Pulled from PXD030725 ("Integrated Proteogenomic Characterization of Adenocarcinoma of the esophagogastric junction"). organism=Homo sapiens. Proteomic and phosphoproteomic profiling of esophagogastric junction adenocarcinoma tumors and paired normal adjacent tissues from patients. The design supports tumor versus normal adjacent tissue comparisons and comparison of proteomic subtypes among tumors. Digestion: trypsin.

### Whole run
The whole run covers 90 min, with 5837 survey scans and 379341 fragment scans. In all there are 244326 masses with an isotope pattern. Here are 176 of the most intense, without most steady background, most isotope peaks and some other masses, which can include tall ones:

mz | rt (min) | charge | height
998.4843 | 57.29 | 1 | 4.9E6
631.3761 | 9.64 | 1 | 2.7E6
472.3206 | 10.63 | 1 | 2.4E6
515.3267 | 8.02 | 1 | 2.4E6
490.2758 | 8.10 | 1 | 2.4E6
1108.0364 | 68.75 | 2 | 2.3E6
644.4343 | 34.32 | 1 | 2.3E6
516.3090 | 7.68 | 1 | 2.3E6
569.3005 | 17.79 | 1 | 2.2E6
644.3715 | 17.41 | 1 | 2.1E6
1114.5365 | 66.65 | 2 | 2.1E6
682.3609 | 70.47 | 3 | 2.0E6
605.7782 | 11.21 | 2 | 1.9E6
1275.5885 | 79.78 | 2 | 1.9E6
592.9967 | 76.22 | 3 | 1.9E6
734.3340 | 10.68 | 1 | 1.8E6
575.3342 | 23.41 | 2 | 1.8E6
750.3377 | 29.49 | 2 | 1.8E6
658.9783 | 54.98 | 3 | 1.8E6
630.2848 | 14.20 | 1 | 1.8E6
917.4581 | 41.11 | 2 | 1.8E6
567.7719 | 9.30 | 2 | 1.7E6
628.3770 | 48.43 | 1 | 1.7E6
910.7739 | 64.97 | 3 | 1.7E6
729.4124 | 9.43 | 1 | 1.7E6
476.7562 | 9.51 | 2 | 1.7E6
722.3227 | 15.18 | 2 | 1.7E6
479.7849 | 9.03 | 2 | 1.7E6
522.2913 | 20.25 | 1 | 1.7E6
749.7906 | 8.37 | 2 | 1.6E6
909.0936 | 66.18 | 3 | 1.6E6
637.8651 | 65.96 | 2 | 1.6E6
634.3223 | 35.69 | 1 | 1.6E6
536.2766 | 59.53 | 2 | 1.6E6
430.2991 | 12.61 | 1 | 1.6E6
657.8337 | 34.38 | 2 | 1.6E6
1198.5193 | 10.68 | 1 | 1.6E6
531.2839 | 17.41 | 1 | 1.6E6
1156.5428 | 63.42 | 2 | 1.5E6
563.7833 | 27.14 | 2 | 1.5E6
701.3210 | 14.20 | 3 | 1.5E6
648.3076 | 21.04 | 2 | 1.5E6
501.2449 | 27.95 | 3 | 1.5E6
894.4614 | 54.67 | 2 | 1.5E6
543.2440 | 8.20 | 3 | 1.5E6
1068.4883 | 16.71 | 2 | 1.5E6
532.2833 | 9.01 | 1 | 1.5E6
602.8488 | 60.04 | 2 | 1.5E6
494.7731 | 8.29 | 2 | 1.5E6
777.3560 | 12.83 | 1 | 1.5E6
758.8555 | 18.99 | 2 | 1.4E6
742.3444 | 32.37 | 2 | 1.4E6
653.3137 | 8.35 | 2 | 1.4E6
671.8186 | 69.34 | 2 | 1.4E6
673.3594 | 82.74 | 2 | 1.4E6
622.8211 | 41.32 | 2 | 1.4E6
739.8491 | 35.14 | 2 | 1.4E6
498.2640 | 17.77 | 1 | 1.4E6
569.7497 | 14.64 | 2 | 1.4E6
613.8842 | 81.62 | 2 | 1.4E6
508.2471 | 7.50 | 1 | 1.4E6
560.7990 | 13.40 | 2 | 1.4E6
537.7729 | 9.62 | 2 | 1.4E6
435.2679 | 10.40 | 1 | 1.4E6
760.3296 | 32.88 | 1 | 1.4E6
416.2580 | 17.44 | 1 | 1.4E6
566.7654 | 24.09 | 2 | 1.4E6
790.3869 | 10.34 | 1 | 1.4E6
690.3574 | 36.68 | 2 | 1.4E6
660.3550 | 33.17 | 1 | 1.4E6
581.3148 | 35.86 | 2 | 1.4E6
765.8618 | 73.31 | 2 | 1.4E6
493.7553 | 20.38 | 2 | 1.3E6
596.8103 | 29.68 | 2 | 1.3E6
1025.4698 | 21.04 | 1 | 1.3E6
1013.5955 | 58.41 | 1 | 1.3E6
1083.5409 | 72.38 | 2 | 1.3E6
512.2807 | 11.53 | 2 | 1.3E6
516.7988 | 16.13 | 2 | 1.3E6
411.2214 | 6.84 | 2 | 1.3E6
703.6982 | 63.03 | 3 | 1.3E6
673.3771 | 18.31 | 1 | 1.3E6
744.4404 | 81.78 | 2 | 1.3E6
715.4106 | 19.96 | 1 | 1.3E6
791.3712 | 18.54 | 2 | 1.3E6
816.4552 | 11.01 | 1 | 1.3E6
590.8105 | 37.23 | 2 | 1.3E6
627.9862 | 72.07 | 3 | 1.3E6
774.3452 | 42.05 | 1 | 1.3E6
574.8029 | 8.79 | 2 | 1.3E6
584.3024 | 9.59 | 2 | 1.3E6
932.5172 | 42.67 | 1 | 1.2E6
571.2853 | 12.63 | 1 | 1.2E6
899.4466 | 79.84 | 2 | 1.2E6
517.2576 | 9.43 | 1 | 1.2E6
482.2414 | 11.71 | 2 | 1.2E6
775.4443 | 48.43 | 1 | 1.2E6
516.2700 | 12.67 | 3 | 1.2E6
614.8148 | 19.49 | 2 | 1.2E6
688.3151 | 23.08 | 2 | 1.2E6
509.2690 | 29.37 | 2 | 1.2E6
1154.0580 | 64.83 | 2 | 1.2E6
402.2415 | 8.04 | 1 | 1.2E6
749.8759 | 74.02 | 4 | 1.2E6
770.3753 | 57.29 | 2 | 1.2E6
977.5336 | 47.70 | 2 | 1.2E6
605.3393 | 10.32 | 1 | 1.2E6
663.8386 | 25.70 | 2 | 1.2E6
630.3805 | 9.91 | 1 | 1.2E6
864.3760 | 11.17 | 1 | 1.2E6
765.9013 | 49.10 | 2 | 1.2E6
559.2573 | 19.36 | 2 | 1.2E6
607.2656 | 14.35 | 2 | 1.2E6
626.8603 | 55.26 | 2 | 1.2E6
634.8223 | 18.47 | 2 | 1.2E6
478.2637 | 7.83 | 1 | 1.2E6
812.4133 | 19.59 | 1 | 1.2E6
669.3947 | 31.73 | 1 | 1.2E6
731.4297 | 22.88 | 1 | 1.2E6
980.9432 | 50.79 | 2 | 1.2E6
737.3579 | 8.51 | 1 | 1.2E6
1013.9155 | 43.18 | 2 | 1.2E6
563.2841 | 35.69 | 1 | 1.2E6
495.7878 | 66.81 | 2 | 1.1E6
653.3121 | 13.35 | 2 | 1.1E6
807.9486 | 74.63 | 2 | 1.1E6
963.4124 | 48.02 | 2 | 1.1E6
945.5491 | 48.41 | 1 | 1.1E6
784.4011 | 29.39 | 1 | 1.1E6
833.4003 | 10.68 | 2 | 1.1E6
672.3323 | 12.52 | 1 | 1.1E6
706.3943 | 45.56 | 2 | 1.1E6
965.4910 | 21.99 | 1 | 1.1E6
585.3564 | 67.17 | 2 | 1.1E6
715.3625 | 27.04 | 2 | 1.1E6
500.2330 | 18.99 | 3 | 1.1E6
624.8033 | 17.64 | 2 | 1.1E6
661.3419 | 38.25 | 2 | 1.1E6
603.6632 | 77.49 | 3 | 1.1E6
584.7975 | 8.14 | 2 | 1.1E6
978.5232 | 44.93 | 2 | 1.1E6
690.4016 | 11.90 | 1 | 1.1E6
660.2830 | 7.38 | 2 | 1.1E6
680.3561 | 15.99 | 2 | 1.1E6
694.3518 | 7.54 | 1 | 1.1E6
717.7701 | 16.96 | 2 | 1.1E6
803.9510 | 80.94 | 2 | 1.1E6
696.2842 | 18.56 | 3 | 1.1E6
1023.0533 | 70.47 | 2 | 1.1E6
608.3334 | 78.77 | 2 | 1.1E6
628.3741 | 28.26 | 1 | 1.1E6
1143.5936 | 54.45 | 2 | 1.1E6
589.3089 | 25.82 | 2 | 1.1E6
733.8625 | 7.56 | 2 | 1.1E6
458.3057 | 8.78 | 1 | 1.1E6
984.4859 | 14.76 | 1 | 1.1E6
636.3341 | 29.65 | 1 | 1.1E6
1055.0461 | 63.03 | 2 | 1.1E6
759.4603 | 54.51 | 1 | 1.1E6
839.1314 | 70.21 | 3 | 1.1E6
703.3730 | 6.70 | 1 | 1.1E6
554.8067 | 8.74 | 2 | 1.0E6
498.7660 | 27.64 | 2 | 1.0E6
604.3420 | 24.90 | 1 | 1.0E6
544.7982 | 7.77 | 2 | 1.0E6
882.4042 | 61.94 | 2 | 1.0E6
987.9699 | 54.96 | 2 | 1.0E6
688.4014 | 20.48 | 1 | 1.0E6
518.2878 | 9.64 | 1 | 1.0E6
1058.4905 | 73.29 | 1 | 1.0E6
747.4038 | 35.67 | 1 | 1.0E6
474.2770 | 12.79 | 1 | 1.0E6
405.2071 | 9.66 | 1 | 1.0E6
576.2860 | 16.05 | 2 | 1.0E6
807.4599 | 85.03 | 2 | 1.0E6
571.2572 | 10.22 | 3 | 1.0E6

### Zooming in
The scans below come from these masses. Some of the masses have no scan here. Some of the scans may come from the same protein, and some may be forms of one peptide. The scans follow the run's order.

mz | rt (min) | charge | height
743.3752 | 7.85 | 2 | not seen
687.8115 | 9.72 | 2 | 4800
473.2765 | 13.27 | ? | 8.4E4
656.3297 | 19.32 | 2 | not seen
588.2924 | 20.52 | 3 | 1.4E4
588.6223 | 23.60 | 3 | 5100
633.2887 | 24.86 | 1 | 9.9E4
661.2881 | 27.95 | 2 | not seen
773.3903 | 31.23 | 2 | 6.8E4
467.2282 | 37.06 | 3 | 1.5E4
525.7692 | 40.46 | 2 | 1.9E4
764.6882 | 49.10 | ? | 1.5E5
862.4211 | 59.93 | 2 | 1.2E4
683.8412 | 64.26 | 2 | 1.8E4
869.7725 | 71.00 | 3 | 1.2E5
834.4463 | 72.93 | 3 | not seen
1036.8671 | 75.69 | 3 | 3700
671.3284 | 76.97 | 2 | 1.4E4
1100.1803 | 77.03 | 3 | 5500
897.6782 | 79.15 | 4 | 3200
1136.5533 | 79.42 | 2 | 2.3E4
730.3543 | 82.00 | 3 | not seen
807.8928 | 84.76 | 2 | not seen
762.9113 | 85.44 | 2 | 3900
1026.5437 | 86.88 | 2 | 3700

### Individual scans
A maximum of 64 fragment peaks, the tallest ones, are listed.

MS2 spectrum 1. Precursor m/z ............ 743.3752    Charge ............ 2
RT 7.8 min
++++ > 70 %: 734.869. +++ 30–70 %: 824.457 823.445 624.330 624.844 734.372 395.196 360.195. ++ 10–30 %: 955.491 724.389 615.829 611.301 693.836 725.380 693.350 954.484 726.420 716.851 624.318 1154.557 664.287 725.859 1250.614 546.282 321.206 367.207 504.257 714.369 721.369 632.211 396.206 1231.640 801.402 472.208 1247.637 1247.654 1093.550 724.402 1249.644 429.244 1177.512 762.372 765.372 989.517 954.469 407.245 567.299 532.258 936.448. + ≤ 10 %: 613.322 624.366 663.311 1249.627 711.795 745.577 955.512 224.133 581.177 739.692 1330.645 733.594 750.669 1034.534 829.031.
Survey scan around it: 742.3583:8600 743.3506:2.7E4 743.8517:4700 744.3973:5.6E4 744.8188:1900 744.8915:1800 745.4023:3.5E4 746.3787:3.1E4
Proposed peptides:
1. THGVHMVLNHQGR [confident]
Source protein: Epithelial splicing regulatory protein 1 (ESRP1, Q6NXG1)
Explained peaks:
| m/z | ion |
|---|---|
| 360.20 | y(3) |
| 611.30 | y(5) |
| 724.39 | y(6) |
| 823.45 | y(7) |
| 954.48 | y(8) |
| 546.28 | y(9)^2 |
| 1247.64 | y(11) |
| 624.33 | y(11)^2 |
| 532.26 | b(5) |
| 663.31 | b(6) |
| 762.37 | b(7) |
| 989.52 | b(9) |
| 734.37 | precursor-18^2 |
| 734.87 | precursor-17^2 |
| 955.49 | y(8) iso1 |

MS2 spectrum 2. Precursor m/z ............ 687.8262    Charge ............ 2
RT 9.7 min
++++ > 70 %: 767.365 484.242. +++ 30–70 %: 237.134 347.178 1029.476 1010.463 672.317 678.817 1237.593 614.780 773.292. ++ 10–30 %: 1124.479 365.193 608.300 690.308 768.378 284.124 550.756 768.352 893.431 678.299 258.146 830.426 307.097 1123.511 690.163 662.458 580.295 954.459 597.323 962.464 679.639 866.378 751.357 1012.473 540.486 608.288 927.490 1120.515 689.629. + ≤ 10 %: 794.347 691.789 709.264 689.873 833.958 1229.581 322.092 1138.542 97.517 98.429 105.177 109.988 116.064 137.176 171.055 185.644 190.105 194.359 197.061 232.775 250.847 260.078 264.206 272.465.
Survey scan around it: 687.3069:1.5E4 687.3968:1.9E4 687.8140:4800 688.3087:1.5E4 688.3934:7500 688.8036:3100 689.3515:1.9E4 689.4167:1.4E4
Proposed peptides:
1. HVQGWPADHAEK [confident]
Source protein: WW domain-containing adapter protein with coiled-coil (WAC, Q9BTA9)
Explained peaks:
| m/z | ion |
|---|---|
| 484.24 | y(4) |
| 767.37 | y(7) |
| 1010.46 | y(9) |
| 1138.54 | y(10) |
| 1237.59 | y(11) |
| 237.13 | b(2) |
| 365.19 | b(3) |
| 608.29 | b(5) |
| 614.78 | b(11)^2 |
| 258.15 | y(2)-18 |
| 1120.52 | y(10)-18 |
| 347.18 | b(3)-18 |
| 580.30 | a(5) |
| 678.82 | precursor-18^2 |
| 284.12 | internal PAD |

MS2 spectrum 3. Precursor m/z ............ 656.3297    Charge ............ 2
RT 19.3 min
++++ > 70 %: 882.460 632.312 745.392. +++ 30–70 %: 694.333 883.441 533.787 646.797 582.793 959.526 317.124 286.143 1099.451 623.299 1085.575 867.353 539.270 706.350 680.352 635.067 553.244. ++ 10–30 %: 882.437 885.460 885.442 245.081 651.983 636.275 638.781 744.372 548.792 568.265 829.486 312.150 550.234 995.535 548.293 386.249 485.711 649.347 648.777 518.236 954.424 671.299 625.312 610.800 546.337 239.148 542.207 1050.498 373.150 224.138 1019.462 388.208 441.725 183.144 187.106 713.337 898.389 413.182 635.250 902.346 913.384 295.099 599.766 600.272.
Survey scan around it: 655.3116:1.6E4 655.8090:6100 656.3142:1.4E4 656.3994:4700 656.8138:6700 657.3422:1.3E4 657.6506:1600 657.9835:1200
Proposed peptides:
1. MNALHLGSQANR [likely]
Source protein: Glucose-6-phosphate 1-dehydrogenase (G6PD, P11413), if the peptide is right
Explained peaks:
| m/z | ion |
|---|---|
| 632.31 | y(6) |
| 745.39 | y(7) |
| 882.46 | y(8) |
| 441.73 | y(8)^2 |
| 995.54 | y(9) |
| 533.79 | y(10)^2 |
| 317.12 | b(3) |
| 680.35 | b(6) |
| 413.18 | b(4)-17 |
| 550.23 | b(5)-17 |

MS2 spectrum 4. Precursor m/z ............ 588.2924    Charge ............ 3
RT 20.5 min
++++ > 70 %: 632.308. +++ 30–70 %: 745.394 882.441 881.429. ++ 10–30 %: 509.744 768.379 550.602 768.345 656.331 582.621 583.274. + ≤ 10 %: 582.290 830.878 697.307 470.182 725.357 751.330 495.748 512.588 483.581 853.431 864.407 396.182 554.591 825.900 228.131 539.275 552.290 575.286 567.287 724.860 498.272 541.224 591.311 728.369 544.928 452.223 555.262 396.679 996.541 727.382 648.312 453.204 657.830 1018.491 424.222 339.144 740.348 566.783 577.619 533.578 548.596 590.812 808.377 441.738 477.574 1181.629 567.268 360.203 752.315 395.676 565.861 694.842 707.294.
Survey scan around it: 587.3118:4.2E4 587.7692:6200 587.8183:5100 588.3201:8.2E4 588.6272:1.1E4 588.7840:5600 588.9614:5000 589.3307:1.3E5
Proposed peptides:
1. LNSHMNALHLGSQANR [confident]
Source protein: Glucose-6-phosphate 1-dehydrogenase (G6PD, P11413)
Explained peaks:
| m/z | ion |
|---|---|
| 360.20 | y(3) |
| 575.29 | y(5) |
| 632.31 | y(6) |
| 745.39 | y(7) |
| 882.44 | y(8) |
| 441.74 | y(8)^2 |
| 498.27 | y(9)^2 |
| 590.81 | y(11)^2 |
| 656.33 | y(12)^2 |
| 724.86 | y(13)^2 |
| 768.38 | y(14)^2 |
| 512.59 | y(14)^3 |
| 550.60 | y(15)^3 |
| 228.13 | b(2) |
| 452.22 | b(4) |
| 583.27 | b(5) |
| 697.31 | b(6) |
| 768.35 | b(7) |
| 881.43 | b(8) |
| 1018.49 | b(9) |
| 509.74 | b(9)^2 |
| 727.38 | y(7)-18 |
| 728.37 | y(7)-17 |
| 751.33 | b(7)-17 |
| 864.41 | b(8)-17 |
| 740.35 | a(7) |
| 853.43 | a(8) |
| 582.29 | precursor-18^3 |
| 582.62 | precursor-17^3 |
| 470.18 | internal NSHM |
| 725.36 | y(13)^2 iso1 |

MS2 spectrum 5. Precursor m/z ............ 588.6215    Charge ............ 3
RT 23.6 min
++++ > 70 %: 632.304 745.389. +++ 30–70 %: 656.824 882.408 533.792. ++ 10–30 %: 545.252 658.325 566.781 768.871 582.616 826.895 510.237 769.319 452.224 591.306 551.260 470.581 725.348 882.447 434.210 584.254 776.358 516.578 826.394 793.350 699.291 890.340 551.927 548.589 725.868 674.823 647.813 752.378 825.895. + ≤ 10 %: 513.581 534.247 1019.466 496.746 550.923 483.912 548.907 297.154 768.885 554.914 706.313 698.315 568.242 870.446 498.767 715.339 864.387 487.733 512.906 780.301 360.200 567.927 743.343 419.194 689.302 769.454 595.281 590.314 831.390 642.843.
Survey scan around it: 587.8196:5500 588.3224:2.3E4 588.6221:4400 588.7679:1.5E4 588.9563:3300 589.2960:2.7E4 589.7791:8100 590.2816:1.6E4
Against scan 4, this peptide measures about 0.99 Da heavier. Shared peaks include that scan's b(4), y(3), y(6), y(7) and y(8). Shifted by that mass, divided by the ion's charge: scan 4's b(7) to 769.32, b(8) to 882.41, b(9) to 1019.47, b(9)^2 to 510.24, y(11)^2 to 591.31.
Proposed peptides:
1. LNSHMN[Deamidated]ALHLGSQANR [confident]
Source protein: Glucose-6-phosphate 1-dehydrogenase (G6PD, P11413)
Explained peaks:
| m/z | ion |
|---|---|
| 360.20 | y(3) |
| 632.30 | y(6) |
| 745.39 | y(7) |
| 882.45 | y(8) |
| 533.79 | y(10)^2 |
| 591.31 | y(11)^2 |
| 656.82 | y(12)^2 |
| 725.35 | y(13)^2 |
| 768.87 | y(14)^2 |
| 825.90 | y(15)^2 |
| 452.22 | b(4) |
| 769.32 | b(7) |
| 882.41 | b(8) |
| 1019.47 | b(9) |
| 510.24 | b(9)^2 |
| 566.78 | b(10)^2 |
| 647.81 | y(12)-18^2 |
| 297.15 | b(3)-18 |
| 434.21 | b(4)-18 |
| 864.39 | b(8)-18 |
| 582.62 | precursor-18^3 |
| 826.39 | y(15)^2 iso1 |
| 826.90 | y(15)^2 iso2 |

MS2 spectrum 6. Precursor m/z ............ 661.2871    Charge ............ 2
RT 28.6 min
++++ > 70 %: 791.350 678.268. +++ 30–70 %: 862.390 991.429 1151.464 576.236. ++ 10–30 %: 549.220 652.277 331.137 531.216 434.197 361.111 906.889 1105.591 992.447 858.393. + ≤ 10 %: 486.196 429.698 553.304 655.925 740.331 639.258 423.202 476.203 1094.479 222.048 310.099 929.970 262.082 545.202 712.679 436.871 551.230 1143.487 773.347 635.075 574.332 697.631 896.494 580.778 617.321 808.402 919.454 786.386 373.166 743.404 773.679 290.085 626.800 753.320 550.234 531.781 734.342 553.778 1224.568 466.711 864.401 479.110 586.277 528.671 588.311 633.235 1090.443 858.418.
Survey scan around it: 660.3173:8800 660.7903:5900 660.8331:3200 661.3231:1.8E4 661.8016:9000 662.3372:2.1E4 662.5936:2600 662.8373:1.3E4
Proposed peptides:
1. GIC[Carbamidomethyl]EALEDSDGR [confident]
Source protein: Matrilin-2 (MATN2, O00339)
Explained peaks:
| m/z | ion |
|---|---|
| 434.20 | y(4) |
| 549.22 | y(5) |
| 678.27 | y(6) |
| 791.35 | y(7) |
| 862.39 | y(8) |
| 991.43 | y(9) |
| 1151.46 | y(10) |
| 576.24 | y(10)^2 |
| 531.22 | b(5) |
| 773.35 | b(7) |
| 1090.44 | b(10) |
| 652.28 | precursor-18^2 |

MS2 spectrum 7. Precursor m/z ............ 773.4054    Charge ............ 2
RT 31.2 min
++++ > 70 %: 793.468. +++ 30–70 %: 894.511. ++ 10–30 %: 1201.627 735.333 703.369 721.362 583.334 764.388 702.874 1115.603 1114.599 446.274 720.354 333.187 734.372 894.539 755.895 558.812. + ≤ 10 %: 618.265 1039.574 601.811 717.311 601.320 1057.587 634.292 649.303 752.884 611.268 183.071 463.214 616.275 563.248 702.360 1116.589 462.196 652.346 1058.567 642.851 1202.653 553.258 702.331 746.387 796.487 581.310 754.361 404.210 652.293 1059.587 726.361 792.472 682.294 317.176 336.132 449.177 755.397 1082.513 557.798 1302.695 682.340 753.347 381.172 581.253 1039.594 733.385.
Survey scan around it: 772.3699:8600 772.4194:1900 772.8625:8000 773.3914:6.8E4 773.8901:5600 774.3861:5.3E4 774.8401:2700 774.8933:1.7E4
Proposed peptides:
1. AATTSGYTPLHLSAR [confident]
Source protein: Ankyrin-3 (ANK3, Q12955)
Explained peaks:
| m/z | ion |
|---|---|
| 333.19 | y(3) |
| 446.27 | y(4) |
| 583.33 | y(5) |
| 793.47 | y(7) |
| 894.51 | y(8) |
| 1057.59 | y(9) |
| 1114.60 | y(10) |
| 557.80 | y(10)^2 |
| 1201.63 | y(11) |
| 601.32 | y(11)^2 |
| 1302.70 | y(12) |
| 702.36 | y(13)^2 |
| 652.29 | b(7) |
| 753.35 | b(8) |
| 1039.57 | y(9)-18 |
| 642.85 | y(12)-18^2 |
| 634.29 | b(7)-18 |
| 735.33 | b(8)-18 |
| 1082.51 | b(11)-18 |
| 764.39 | precursor-18^2 |
| 1115.60 | y(10) iso1 |

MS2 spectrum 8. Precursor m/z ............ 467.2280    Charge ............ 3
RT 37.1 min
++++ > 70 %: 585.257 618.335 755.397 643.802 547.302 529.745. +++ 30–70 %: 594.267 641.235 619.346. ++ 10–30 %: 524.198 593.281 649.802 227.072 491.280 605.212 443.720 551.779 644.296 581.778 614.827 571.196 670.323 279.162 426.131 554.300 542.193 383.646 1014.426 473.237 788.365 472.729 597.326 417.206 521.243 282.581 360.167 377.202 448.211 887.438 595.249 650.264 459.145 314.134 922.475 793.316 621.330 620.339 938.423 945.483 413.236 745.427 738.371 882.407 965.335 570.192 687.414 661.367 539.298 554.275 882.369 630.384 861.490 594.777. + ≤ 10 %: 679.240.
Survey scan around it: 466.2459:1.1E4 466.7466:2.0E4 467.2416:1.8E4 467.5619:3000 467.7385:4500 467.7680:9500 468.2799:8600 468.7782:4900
Proposed peptides:
1. LVEDGMHALGAMR [confident]
Source protein: Vacuolar fusion protein MON1 homolog B (MON1B, Q7L1V2)
Explained peaks:
| m/z | ion |
|---|---|
| 547.30 | y(5) |
| 618.34 | y(6) |
| 755.40 | y(7) |
| 443.72 | y(8)^2 |
| 529.75 | y(10)^2 |
| 594.27 | y(11)^2 |
| 643.80 | y(12)^2 |
| 360.17 | y(3)-17 |
| 738.37 | y(7)-17 |
| 585.26 | y(11)-18^2 |

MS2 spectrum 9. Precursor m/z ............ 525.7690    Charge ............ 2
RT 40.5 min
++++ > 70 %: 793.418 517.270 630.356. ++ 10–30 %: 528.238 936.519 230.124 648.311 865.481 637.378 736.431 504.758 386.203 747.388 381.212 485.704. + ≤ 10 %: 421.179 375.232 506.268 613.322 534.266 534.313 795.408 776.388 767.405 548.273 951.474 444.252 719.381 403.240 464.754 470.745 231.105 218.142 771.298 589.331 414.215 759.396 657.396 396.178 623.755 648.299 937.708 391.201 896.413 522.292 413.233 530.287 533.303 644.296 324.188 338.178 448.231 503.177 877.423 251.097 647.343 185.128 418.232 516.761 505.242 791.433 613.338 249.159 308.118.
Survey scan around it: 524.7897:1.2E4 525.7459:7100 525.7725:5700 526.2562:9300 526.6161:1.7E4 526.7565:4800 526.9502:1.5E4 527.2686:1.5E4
Proposed peptides: unidentified

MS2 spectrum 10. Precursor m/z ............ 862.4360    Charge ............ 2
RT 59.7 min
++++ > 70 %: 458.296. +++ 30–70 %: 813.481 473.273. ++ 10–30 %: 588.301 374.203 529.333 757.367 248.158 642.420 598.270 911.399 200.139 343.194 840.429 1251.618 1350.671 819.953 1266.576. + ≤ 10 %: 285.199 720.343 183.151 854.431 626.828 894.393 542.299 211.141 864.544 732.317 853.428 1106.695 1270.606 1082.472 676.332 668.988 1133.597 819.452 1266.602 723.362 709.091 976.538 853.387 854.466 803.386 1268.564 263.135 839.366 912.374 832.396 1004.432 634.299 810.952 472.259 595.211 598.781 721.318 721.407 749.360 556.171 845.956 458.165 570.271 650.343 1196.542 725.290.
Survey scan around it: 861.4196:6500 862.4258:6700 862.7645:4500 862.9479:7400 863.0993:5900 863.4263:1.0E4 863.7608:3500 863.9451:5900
Proposed peptides:
1. PIYVDC[Carbamidomethyl]YGNLAPLTK [confident]
Source protein: Ankyrin-3 (ANK3, Q12955)
Explained peaks:
| m/z | ion |
|---|---|
| 248.16 | y(2) |
| 458.30 | y(4) |
| 529.33 | y(5) |
| 642.42 | y(6) |
| 813.48 | y(8) |
| 976.54 | y(9) |
| 1251.62 | y(11) |
| 1350.67 | y(12) |
| 757.37 | y(13)^2 |
| 211.14 | b(2) |
| 374.20 | b(3) |
| 473.27 | b(4) |
| 588.30 | b(5) |
| 911.40 | b(7) |
| 1082.47 | b(9) |
| 1266.58 | b(11) |
| 183.15 | a(2) |
| 853.43 | precursor-18^2 |

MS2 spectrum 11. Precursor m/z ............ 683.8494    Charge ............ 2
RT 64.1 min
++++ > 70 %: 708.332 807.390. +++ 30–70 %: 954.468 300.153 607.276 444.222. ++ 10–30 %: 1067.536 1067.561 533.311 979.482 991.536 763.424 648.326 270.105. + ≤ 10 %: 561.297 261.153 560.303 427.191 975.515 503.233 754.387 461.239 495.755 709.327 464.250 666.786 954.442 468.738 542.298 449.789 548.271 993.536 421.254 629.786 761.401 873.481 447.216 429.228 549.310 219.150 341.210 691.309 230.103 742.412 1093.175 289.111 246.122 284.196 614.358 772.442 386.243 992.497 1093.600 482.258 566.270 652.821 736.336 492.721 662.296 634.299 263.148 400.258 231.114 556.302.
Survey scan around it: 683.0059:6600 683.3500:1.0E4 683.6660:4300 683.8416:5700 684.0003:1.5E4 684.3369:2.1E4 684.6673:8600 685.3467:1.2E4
Proposed peptides:
1. EGILFVTYPDGR [confident]
Source protein: Epithelial splicing regulatory protein 1 (ESRP1, Q6NXG1)
Explained peaks:
| m/z | ion |
|---|---|
| 444.22 | y(4) |
| 607.28 | y(5) |
| 708.33 | y(6) |
| 807.39 | y(7) |
| 954.47 | y(8) |
| 1067.56 | y(9) |
| 300.15 | b(3) |
| 560.30 | b(5) |
| 427.19 | y(4)-17 |
| 691.31 | y(6)-17 |
| 468.74 | y(8)-18^2 |
| 542.30 | b(5)-18 |
| 742.41 | b(7)-18 |
| 284.20 | internal GIL |
| 461.24 | internal VTYP |

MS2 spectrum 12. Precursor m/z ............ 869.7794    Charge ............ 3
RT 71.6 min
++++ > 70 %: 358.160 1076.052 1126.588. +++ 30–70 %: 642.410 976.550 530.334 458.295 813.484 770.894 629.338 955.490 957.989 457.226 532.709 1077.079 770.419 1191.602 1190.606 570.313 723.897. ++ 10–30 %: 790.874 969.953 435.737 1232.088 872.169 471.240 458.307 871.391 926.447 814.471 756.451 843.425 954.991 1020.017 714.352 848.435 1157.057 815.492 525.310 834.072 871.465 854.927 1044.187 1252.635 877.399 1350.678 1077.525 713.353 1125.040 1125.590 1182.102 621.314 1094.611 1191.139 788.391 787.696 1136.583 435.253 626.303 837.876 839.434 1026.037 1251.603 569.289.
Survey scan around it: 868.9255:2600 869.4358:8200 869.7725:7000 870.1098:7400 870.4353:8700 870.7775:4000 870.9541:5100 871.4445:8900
Relative to scan 10, this peptide measures about 883.46 Da heavier. Shared peaks include that scan's y(4), y(6), y(8), y(9), y(11) and y(12). Shifted by that mass: scan 10's b(2) to 1094.61 (b(10) here).
Proposed peptides:
1. DIEVLEGKPIYVDC[Carbamidomethyl]YGNLAPLTK [confident]
Source protein: Ankyrin-3 (ANK3, Q12955)
Explained peaks:
| m/z | ion |
|---|---|
| 458.30 | y(4) |
| 642.41 | y(6) |
| 756.45 | y(7) |
| 813.48 | y(8) |
| 976.55 | y(9) |
| 1136.58 | y(10) |
| 1251.60 | y(11) |
| 626.30 | y(11)^2 |
| 1350.68 | y(12) |
| 954.99 | y(17)^2 |
| 1076.05 | y(19)^2 |
| 1125.59 | y(20)^2 |
| 358.16 | b(3) |
| 457.23 | b(4) |
| 570.31 | b(5) |
| 1094.61 | b(10) |
| 629.34 | b(11)^2 |
| 926.45 | b(16)^2 |
| 471.24 | internal EVLE |
| 955.49 | y(17)^2 iso1 |

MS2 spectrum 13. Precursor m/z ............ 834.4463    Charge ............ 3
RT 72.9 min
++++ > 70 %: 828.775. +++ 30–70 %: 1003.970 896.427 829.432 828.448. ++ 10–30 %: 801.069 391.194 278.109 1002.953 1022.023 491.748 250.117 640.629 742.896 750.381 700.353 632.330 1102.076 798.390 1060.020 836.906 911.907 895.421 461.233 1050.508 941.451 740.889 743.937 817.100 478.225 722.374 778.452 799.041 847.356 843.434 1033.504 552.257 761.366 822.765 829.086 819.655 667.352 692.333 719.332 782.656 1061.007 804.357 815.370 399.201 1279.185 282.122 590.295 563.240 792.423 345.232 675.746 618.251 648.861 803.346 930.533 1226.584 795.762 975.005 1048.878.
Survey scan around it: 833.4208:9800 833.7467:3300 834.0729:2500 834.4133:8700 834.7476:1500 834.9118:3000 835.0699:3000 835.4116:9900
Proposed peptides:
1. QGIASVHLAAQEGHVDMVSLLLGR [possible]
Source protein: Ankyrin-3 (ANK3, Q12955), if the peptide is right
Explained peaks:
| m/z | ion |
|---|---|
| 648.86 | y(12)^2 |
| 1102.08 | y(21)^2 |
| 700.35 | b(14)^2 |
| 930.53 | b(10)-18 |
| 740.89 | b(15)-18^2 |
| 798.39 | b(16)-18^2 |
| 828.45 | precursor-18^3 |
| 828.78 | precursor-17^3 |

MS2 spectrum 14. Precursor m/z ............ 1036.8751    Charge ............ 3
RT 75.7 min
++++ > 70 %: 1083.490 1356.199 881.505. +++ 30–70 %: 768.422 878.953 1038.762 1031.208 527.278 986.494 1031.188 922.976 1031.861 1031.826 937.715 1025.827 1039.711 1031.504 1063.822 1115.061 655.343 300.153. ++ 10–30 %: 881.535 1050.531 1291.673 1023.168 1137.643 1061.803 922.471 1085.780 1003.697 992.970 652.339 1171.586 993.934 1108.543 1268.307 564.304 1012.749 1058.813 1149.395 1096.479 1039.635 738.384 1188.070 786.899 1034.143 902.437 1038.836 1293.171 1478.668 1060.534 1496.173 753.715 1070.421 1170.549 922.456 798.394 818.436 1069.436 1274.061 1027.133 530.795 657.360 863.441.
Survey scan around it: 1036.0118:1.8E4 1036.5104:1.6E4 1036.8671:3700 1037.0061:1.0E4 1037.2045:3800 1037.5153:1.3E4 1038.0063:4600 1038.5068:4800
Proposed peptides:
1. ADIVQQLLQQGASPNAATTSGYTPLHLSAR [probable]
Source protein: Ankyrin-3 (ANK3, Q12955)
Explained peaks:
| m/z | ion |
|---|---|
| 878.95 | y(17)^2 |
| 922.47 | y(18)^2 |
| 986.49 | y(20)^2 |
| 1050.53 | y(21)^2 |
| 1291.67 | y(25)^2 |
| 300.15 | b(3) |
| 527.28 | b(5) |
| 655.34 | b(6) |
| 768.42 | b(7) |
| 881.51 | b(8) |
| 1137.64 | b(10) |
| 1031.21 | precursor-17^3 |
| 922.98 | y(18)^2 iso1 |

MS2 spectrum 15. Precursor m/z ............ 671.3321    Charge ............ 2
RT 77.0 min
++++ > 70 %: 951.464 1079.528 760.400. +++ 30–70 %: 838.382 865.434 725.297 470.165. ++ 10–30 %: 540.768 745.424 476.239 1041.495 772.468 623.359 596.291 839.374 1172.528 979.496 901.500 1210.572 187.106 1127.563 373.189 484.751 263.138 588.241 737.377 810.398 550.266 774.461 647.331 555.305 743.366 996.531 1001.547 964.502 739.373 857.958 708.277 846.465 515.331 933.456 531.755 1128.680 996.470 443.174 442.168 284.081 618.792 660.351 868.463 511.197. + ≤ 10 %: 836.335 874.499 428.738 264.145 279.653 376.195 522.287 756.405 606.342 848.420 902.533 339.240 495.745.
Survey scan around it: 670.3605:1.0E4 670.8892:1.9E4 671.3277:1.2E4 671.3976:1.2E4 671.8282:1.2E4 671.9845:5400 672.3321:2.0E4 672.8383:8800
Proposed peptides:
1. DVMQNHLLQML [confident]
Source protein: Glucose-6-phosphate 1-dehydrogenase (G6PD, P11413)
Explained peaks:
| m/z | ion |
|---|---|
| 263.14 | y(2) |
| 868.46 | y(7) |
| 996.53 | y(8) |
| 1127.56 | y(9) |
| 588.24 | b(5) |
| 725.30 | b(6) |
| 838.38 | b(7) |
| 951.46 | b(8) |
| 476.24 | b(8)^2 |
| 1079.53 | b(9) |
| 1210.57 | b(10) |
| 373.19 | y(3)-18 |
| 979.50 | y(8)-17 |
| 708.28 | b(6)-17 |
| 933.46 | b(8)-18 |
| 531.76 | b(9)-17^2 |
| 187.11 | a(2) |

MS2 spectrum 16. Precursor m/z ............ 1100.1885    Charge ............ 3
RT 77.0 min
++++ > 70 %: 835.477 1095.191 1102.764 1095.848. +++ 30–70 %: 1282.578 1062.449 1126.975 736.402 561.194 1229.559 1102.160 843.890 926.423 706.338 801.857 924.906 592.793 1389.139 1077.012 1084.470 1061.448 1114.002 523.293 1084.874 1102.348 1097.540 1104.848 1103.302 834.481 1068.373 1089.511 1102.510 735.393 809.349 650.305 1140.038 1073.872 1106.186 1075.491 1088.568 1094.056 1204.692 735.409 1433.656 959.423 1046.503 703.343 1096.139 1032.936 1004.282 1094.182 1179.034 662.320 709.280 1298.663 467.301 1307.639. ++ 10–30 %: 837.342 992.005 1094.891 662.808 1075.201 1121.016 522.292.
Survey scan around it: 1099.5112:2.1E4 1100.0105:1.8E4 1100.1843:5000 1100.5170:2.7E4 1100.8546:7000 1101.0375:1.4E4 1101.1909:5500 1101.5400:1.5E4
Proposed peptides:
1. LAMLSHC[Carbamidomethyl]QALSQAC[Carbamidomethyl]NYSEGETIVNVLDFK [probable]
Source protein: Disco-interacting protein 2 homolog B (DIP2B, Q9P265)
Explained peaks:
| m/z | ion |
|---|---|
| 522.29 | y(4) |
| 735.41 | y(6) |
| 834.48 | y(7) |
| 706.34 | b(13)^2 |
| 924.91 | b(16)^2 |
| 1032.94 | b(18)^2 |
| 1061.45 | b(19)^2 |
| 1282.58 | b(23)^2 |
| 1389.14 | b(25)^2 |
| 662.32 | b(12)-17^2 |
| 959.42 | b(17)-18^2 |
| 1094.18 | precursor-18^3 |

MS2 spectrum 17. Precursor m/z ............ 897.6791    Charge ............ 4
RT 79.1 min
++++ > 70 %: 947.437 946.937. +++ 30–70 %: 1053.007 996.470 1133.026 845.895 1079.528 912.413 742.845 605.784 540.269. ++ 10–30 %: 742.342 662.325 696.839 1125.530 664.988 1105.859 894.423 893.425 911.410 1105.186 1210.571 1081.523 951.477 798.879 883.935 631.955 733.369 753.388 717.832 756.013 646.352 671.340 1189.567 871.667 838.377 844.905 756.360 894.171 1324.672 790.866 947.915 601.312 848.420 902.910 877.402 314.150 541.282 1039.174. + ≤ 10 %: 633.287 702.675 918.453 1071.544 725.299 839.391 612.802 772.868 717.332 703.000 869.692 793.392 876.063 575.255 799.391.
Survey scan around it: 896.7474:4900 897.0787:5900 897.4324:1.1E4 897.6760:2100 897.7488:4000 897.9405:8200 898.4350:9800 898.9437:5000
Against scan 15, this peptide measures about 2246.04 Da heavier. Recurring here: scan 15's b(6), b(7), b(8), b(9) and b(10).
Proposed peptides:
1. DVMQNHLLQMLC[Carbamidomethyl]LVAMEKPASTNSDDVRDEK [confident]
Source protein: Glucose-6-phosphate 1-dehydrogenase (G6PD, P11413)
Explained peaks:
| m/z | ion |
|---|---|
| 646.35 | y(5) |
| 633.29 | y(11)^2 |
| 717.33 | y(13)^2 |
| 845.90 | y(15)^2 |
| 911.41 | y(16)^2 |
| 946.94 | y(17)^2 |
| 996.47 | y(18)^2 |
| 1053.01 | y(19)^2 |
| 1133.03 | y(20)^2 |
| 1189.57 | y(21)^2 |
| 793.39 | y(21)^3 |
| 1081.52 | y(28)^3 |
| 725.30 | b(6) |
| 838.38 | b(7) |
| 951.48 | b(8) |
| 1079.53 | b(9) |
| 540.27 | b(9)^2 |
| 1210.57 | b(10) |
| 605.78 | b(10)^2 |
| 662.33 | b(11)^2 |
| 742.34 | b(12)^2 |
| 798.88 | b(13)^2 |
| 848.42 | b(14)^2 |
| 883.94 | b(15)^2 |
| 772.87 | y(14)-17^2 |
| 902.91 | y(16)-17^2 |
| 893.43 | precursor-17^4 |
| 717.83 | y(13)^2 iso1 |
| 742.85 | b(12)^2 iso1 |
| 947.44 | y(17)^2 iso1 |

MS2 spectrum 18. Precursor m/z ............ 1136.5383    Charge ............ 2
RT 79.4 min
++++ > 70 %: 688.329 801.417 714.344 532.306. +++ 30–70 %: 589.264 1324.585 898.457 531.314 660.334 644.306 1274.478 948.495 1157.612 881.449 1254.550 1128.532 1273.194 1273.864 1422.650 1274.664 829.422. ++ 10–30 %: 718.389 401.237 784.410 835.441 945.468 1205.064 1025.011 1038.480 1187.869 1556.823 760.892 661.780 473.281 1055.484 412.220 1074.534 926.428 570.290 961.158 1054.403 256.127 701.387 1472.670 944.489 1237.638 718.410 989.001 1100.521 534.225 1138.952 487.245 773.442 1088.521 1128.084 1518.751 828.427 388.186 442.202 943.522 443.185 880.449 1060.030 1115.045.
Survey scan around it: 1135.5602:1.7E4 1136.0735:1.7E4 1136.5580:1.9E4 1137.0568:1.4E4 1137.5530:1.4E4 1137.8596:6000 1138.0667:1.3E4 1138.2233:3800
Proposed peptides:
1. PTGDAFVLFAC[Carbamidomethyl]EEYAQNALR [likely]
Source protein: Epithelial splicing regulatory protein 1 (ESRP1, Q6NXG1), if the peptide is right
Explained peaks:
| m/z | ion |
|---|---|
| 473.28 | y(4) |
| 835.44 | y(7) |
| 1324.59 | y(11) |
| 256.13 | b(3) |
| 589.26 | b(6) |
| 688.33 | b(7) |
| 801.42 | b(8) |
| 948.50 | b(9) |
| 660.33 | a(7) |

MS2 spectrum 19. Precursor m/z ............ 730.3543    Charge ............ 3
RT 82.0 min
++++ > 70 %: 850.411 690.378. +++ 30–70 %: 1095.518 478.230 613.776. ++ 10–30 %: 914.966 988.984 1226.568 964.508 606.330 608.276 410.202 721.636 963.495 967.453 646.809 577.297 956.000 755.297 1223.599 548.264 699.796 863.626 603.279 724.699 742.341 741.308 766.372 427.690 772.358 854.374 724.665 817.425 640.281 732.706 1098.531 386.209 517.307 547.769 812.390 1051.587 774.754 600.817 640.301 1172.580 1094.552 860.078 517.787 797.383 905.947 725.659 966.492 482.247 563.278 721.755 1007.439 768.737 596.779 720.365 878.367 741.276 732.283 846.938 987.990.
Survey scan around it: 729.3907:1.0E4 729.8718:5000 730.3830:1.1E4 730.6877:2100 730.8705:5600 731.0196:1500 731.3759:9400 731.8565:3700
Proposed peptides:
1. DVM[Oxidation]QNHLLQMLC[Carbamidomethyl]LVAMEK [probable]
Source protein: Glucose-6-phosphate 1-dehydrogenase (G6PD, P11413)
Explained peaks:
| m/z | ion |
|---|---|
| 478.23 | y(4) |
| 577.30 | y(5) |
| 690.38 | y(6) |
| 850.41 | y(7) |
| 963.50 | y(8) |
| 482.25 | y(8)^2 |
| 1094.55 | y(9) |
| 547.77 | y(9)^2 |
| 987.99 | y(16)^2 |
| 741.31 | b(6) |
| 854.37 | b(7) |
| 427.69 | b(7)^2 |
| 967.45 | b(8) |
| 1095.52 | b(9) |
| 548.26 | b(9)^2 |
| 1226.57 | b(10) |
| 613.78 | b(10)^2 |
| 603.28 | y(10)-17^2 |
| 905.95 | y(15)-17^2 |
| 724.67 | precursor-17^3 |

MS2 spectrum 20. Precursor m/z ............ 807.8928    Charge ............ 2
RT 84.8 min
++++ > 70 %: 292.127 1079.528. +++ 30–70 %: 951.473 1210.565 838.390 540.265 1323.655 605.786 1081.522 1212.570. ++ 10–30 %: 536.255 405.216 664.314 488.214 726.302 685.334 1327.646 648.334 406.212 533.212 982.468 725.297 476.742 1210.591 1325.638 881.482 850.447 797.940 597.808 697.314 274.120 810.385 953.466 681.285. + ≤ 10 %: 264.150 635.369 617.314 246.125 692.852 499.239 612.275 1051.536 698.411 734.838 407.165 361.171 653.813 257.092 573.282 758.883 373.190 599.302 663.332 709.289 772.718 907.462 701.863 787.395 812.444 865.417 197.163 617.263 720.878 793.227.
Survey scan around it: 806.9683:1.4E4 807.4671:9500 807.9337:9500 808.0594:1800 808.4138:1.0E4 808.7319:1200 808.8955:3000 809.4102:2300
Relative to scan 15, this peptide measures about 273.12 Da heavier. Shared peaks include scan 15's b(6), b(7), b(8), b(9) and b(10). Moved by the same mass: that scan's y(2) to 536.26 (y(4) here).
Proposed peptides:
1. DVMQNHLLQMLC[Carbamidomethyl]L [confident]
Source protein: Glucose-6-phosphate 1-dehydrogenase (G6PD, P11413)
Explained peaks:
| m/z | ion |
|---|---|
| 292.13 | y(2) |
| 405.22 | y(3) |
| 536.26 | y(4) |
| 664.31 | y(5) |
| 725.30 | b(6) |
| 838.39 | b(7) |
| 951.47 | b(8) |
| 1079.53 | b(9) |
| 540.27 | b(9)^2 |
| 1210.57 | b(10) |
| 605.79 | b(10)^2 |
| 1323.66 | b(11) |
| 274.12 | y(2)-18 |
| 653.81 | b(11)-17^2 |
| 810.39 | a(7) |
| 1051.54 | a(9) |
| 373.19 | internal LQM |

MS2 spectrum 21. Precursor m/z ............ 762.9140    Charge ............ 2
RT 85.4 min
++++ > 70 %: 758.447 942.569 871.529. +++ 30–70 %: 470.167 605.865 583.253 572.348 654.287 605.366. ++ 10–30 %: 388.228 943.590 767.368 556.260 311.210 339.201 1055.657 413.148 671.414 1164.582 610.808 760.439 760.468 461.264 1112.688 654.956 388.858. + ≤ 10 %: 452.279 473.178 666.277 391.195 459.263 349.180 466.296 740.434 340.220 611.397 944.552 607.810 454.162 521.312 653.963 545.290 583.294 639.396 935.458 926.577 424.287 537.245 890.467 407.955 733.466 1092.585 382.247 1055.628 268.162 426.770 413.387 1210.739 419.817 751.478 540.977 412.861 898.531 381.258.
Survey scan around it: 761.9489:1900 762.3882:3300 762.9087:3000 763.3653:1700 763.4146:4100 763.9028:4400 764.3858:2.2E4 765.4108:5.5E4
Proposed peptides:
1. C[Pyro-carbamidomethyl]TAPGLALSVLAVGGR [likely]
Source protein: Vacuolar fusion protein MON1 homolog B (MON1B, Q7L1V2), if the peptide is right
Explained peaks:
| m/z | ion |
|---|---|
| 388.23 | y(4) |
| 459.26 | y(5) |
| 572.35 | y(6) |
| 671.41 | y(7) |
| 758.45 | y(8) |
| 871.53 | y(9) |
| 942.57 | y(10) |
| 1055.66 | y(11) |
| 1112.69 | y(12) |
| 605.37 | y(13)^2 |
| 413.15 | b(4) |
| 470.17 | b(5) |
| 583.25 | b(6) |
| 654.29 | b(7) |
| 767.37 | b(8) |
| 740.43 | y(8)-18 |
| 935.46 | b(10)-18 |
| 268.16 | internal PGL |
| 339.20 | internal APGL |

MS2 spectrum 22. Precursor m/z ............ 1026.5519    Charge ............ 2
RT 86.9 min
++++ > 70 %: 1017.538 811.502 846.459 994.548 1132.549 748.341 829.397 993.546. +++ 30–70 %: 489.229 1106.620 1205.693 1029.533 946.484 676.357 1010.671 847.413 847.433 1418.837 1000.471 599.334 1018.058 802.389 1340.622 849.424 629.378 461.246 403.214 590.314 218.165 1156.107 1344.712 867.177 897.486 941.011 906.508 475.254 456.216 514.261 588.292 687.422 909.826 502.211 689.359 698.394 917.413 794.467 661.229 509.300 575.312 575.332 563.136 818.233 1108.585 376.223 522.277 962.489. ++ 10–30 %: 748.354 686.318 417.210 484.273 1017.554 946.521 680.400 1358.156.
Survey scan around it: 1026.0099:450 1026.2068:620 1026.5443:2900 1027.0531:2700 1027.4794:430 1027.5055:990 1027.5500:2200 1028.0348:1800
Proposed peptides:
1. TASPDYLVVLFGITAGATGAK [probable]
Source protein: Epithelial splicing regulatory protein 1 (ESRP1, Q6NXG1)
Explained peaks:
| m/z | ion |
|---|---|
| 376.22 | y(4) |
| 575.31 | y(7) |
| 676.36 | y(8) |
| 846.46 | y(10) |
| 993.55 | y(11) |
| 1106.62 | y(12) |
| 1205.69 | y(13) |
| 748.35 | b(7) |
| 847.41 | b(8) |
| 946.48 | b(9) |
| 829.40 | b(8)-18 |
| 1017.55 | precursor-18^2 |
| 1018.06 | precursor-17^2 |

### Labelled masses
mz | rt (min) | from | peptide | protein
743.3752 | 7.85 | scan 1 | THGVHMVLNHQGR | ESRP1
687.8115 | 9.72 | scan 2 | HVQGWPADHAEK | WAC
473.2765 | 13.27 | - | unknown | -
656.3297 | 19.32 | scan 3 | MNALHLGSQANR (uncertain) | G6PD, if the peptide is right
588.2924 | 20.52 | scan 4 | LNSHMNALHLGSQANR | G6PD
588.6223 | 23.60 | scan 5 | LNSHMN[Deamidated]ALHLGSQANR | G6PD
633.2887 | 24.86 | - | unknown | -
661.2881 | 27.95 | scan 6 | GIC[Carbamidomethyl]EALEDSDGR | MATN2
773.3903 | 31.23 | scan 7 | AATTSGYTPLHLSAR | ANK3
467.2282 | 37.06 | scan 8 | LVEDGMHALGAMR | MON1B
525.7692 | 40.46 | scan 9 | unknown | -
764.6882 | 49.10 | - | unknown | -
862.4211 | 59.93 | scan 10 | PIYVDC[Carbamidomethyl]YGNLAPLTK | ANK3
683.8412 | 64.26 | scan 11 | EGILFVTYPDGR | ESRP1
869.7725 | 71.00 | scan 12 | DIEVLEGKPIYVDC[Carbamidomethyl]YGNLAPLTK | ANK3
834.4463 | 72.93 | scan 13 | QGIASVHLAAQEGHVDMVSLLLGR (uncertain) | ANK3, if the peptide is right
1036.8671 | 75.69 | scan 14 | ADIVQQLLQQGASPNAATTSGYTPLHLSAR | ANK3
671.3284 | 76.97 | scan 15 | DVMQNHLLQML | G6PD
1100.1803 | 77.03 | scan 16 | LAMLSHC[Carbamidomethyl]QALSQAC[Carbamidomethyl]NYSEGETIVNVLDFK | DIP2B
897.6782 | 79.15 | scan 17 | DVMQNHLLQMLC[Carbamidomethyl]LVAMEKPASTNSDDVRDEK | G6PD
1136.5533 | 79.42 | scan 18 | PTGDAFVLFAC[Carbamidomethyl]EEYAQNALR (uncertain) | ESRP1, if the peptide is right
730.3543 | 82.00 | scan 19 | DVM[Oxidation]QNHLLQMLC[Carbamidomethyl]LVAMEK | G6PD
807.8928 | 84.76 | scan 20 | DVMQNHLLQMLC[Carbamidomethyl]L | G6PD
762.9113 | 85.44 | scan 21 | C[Pyro-carbamidomethyl]TAPGLALSVLAVGGR (uncertain) | MON1B, if the peptide is right
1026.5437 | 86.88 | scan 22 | TASPDYLVVLFGITAGATGAK | ESRP1

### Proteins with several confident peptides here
- Scans 1, 11 and 22: 3 peptides of Epithelial splicing regulatory protein 1 (ESRP1, Q6NXG1). These scans cover residues 2-22, 357-368 and 474-486 of its 681 residues. Scan 18 may belong here too.
- Scans 4, 5, 15, 17, 19 and 20: 5 peptides of Glucose-6-phosphate 1-dehydrogenase (G6PD, P11413). These scans cover residues 121-136 and 258-288 of its 515 residues. Scan 3 may belong here too.
- Scans 7, 10, 12 and 14: 4 peptides of Ankyrin-3 (ANK3, Q12955). These scans cover residues 512-541 and 1356-1378 of its 4377 residues. Scan 13 may belong here too.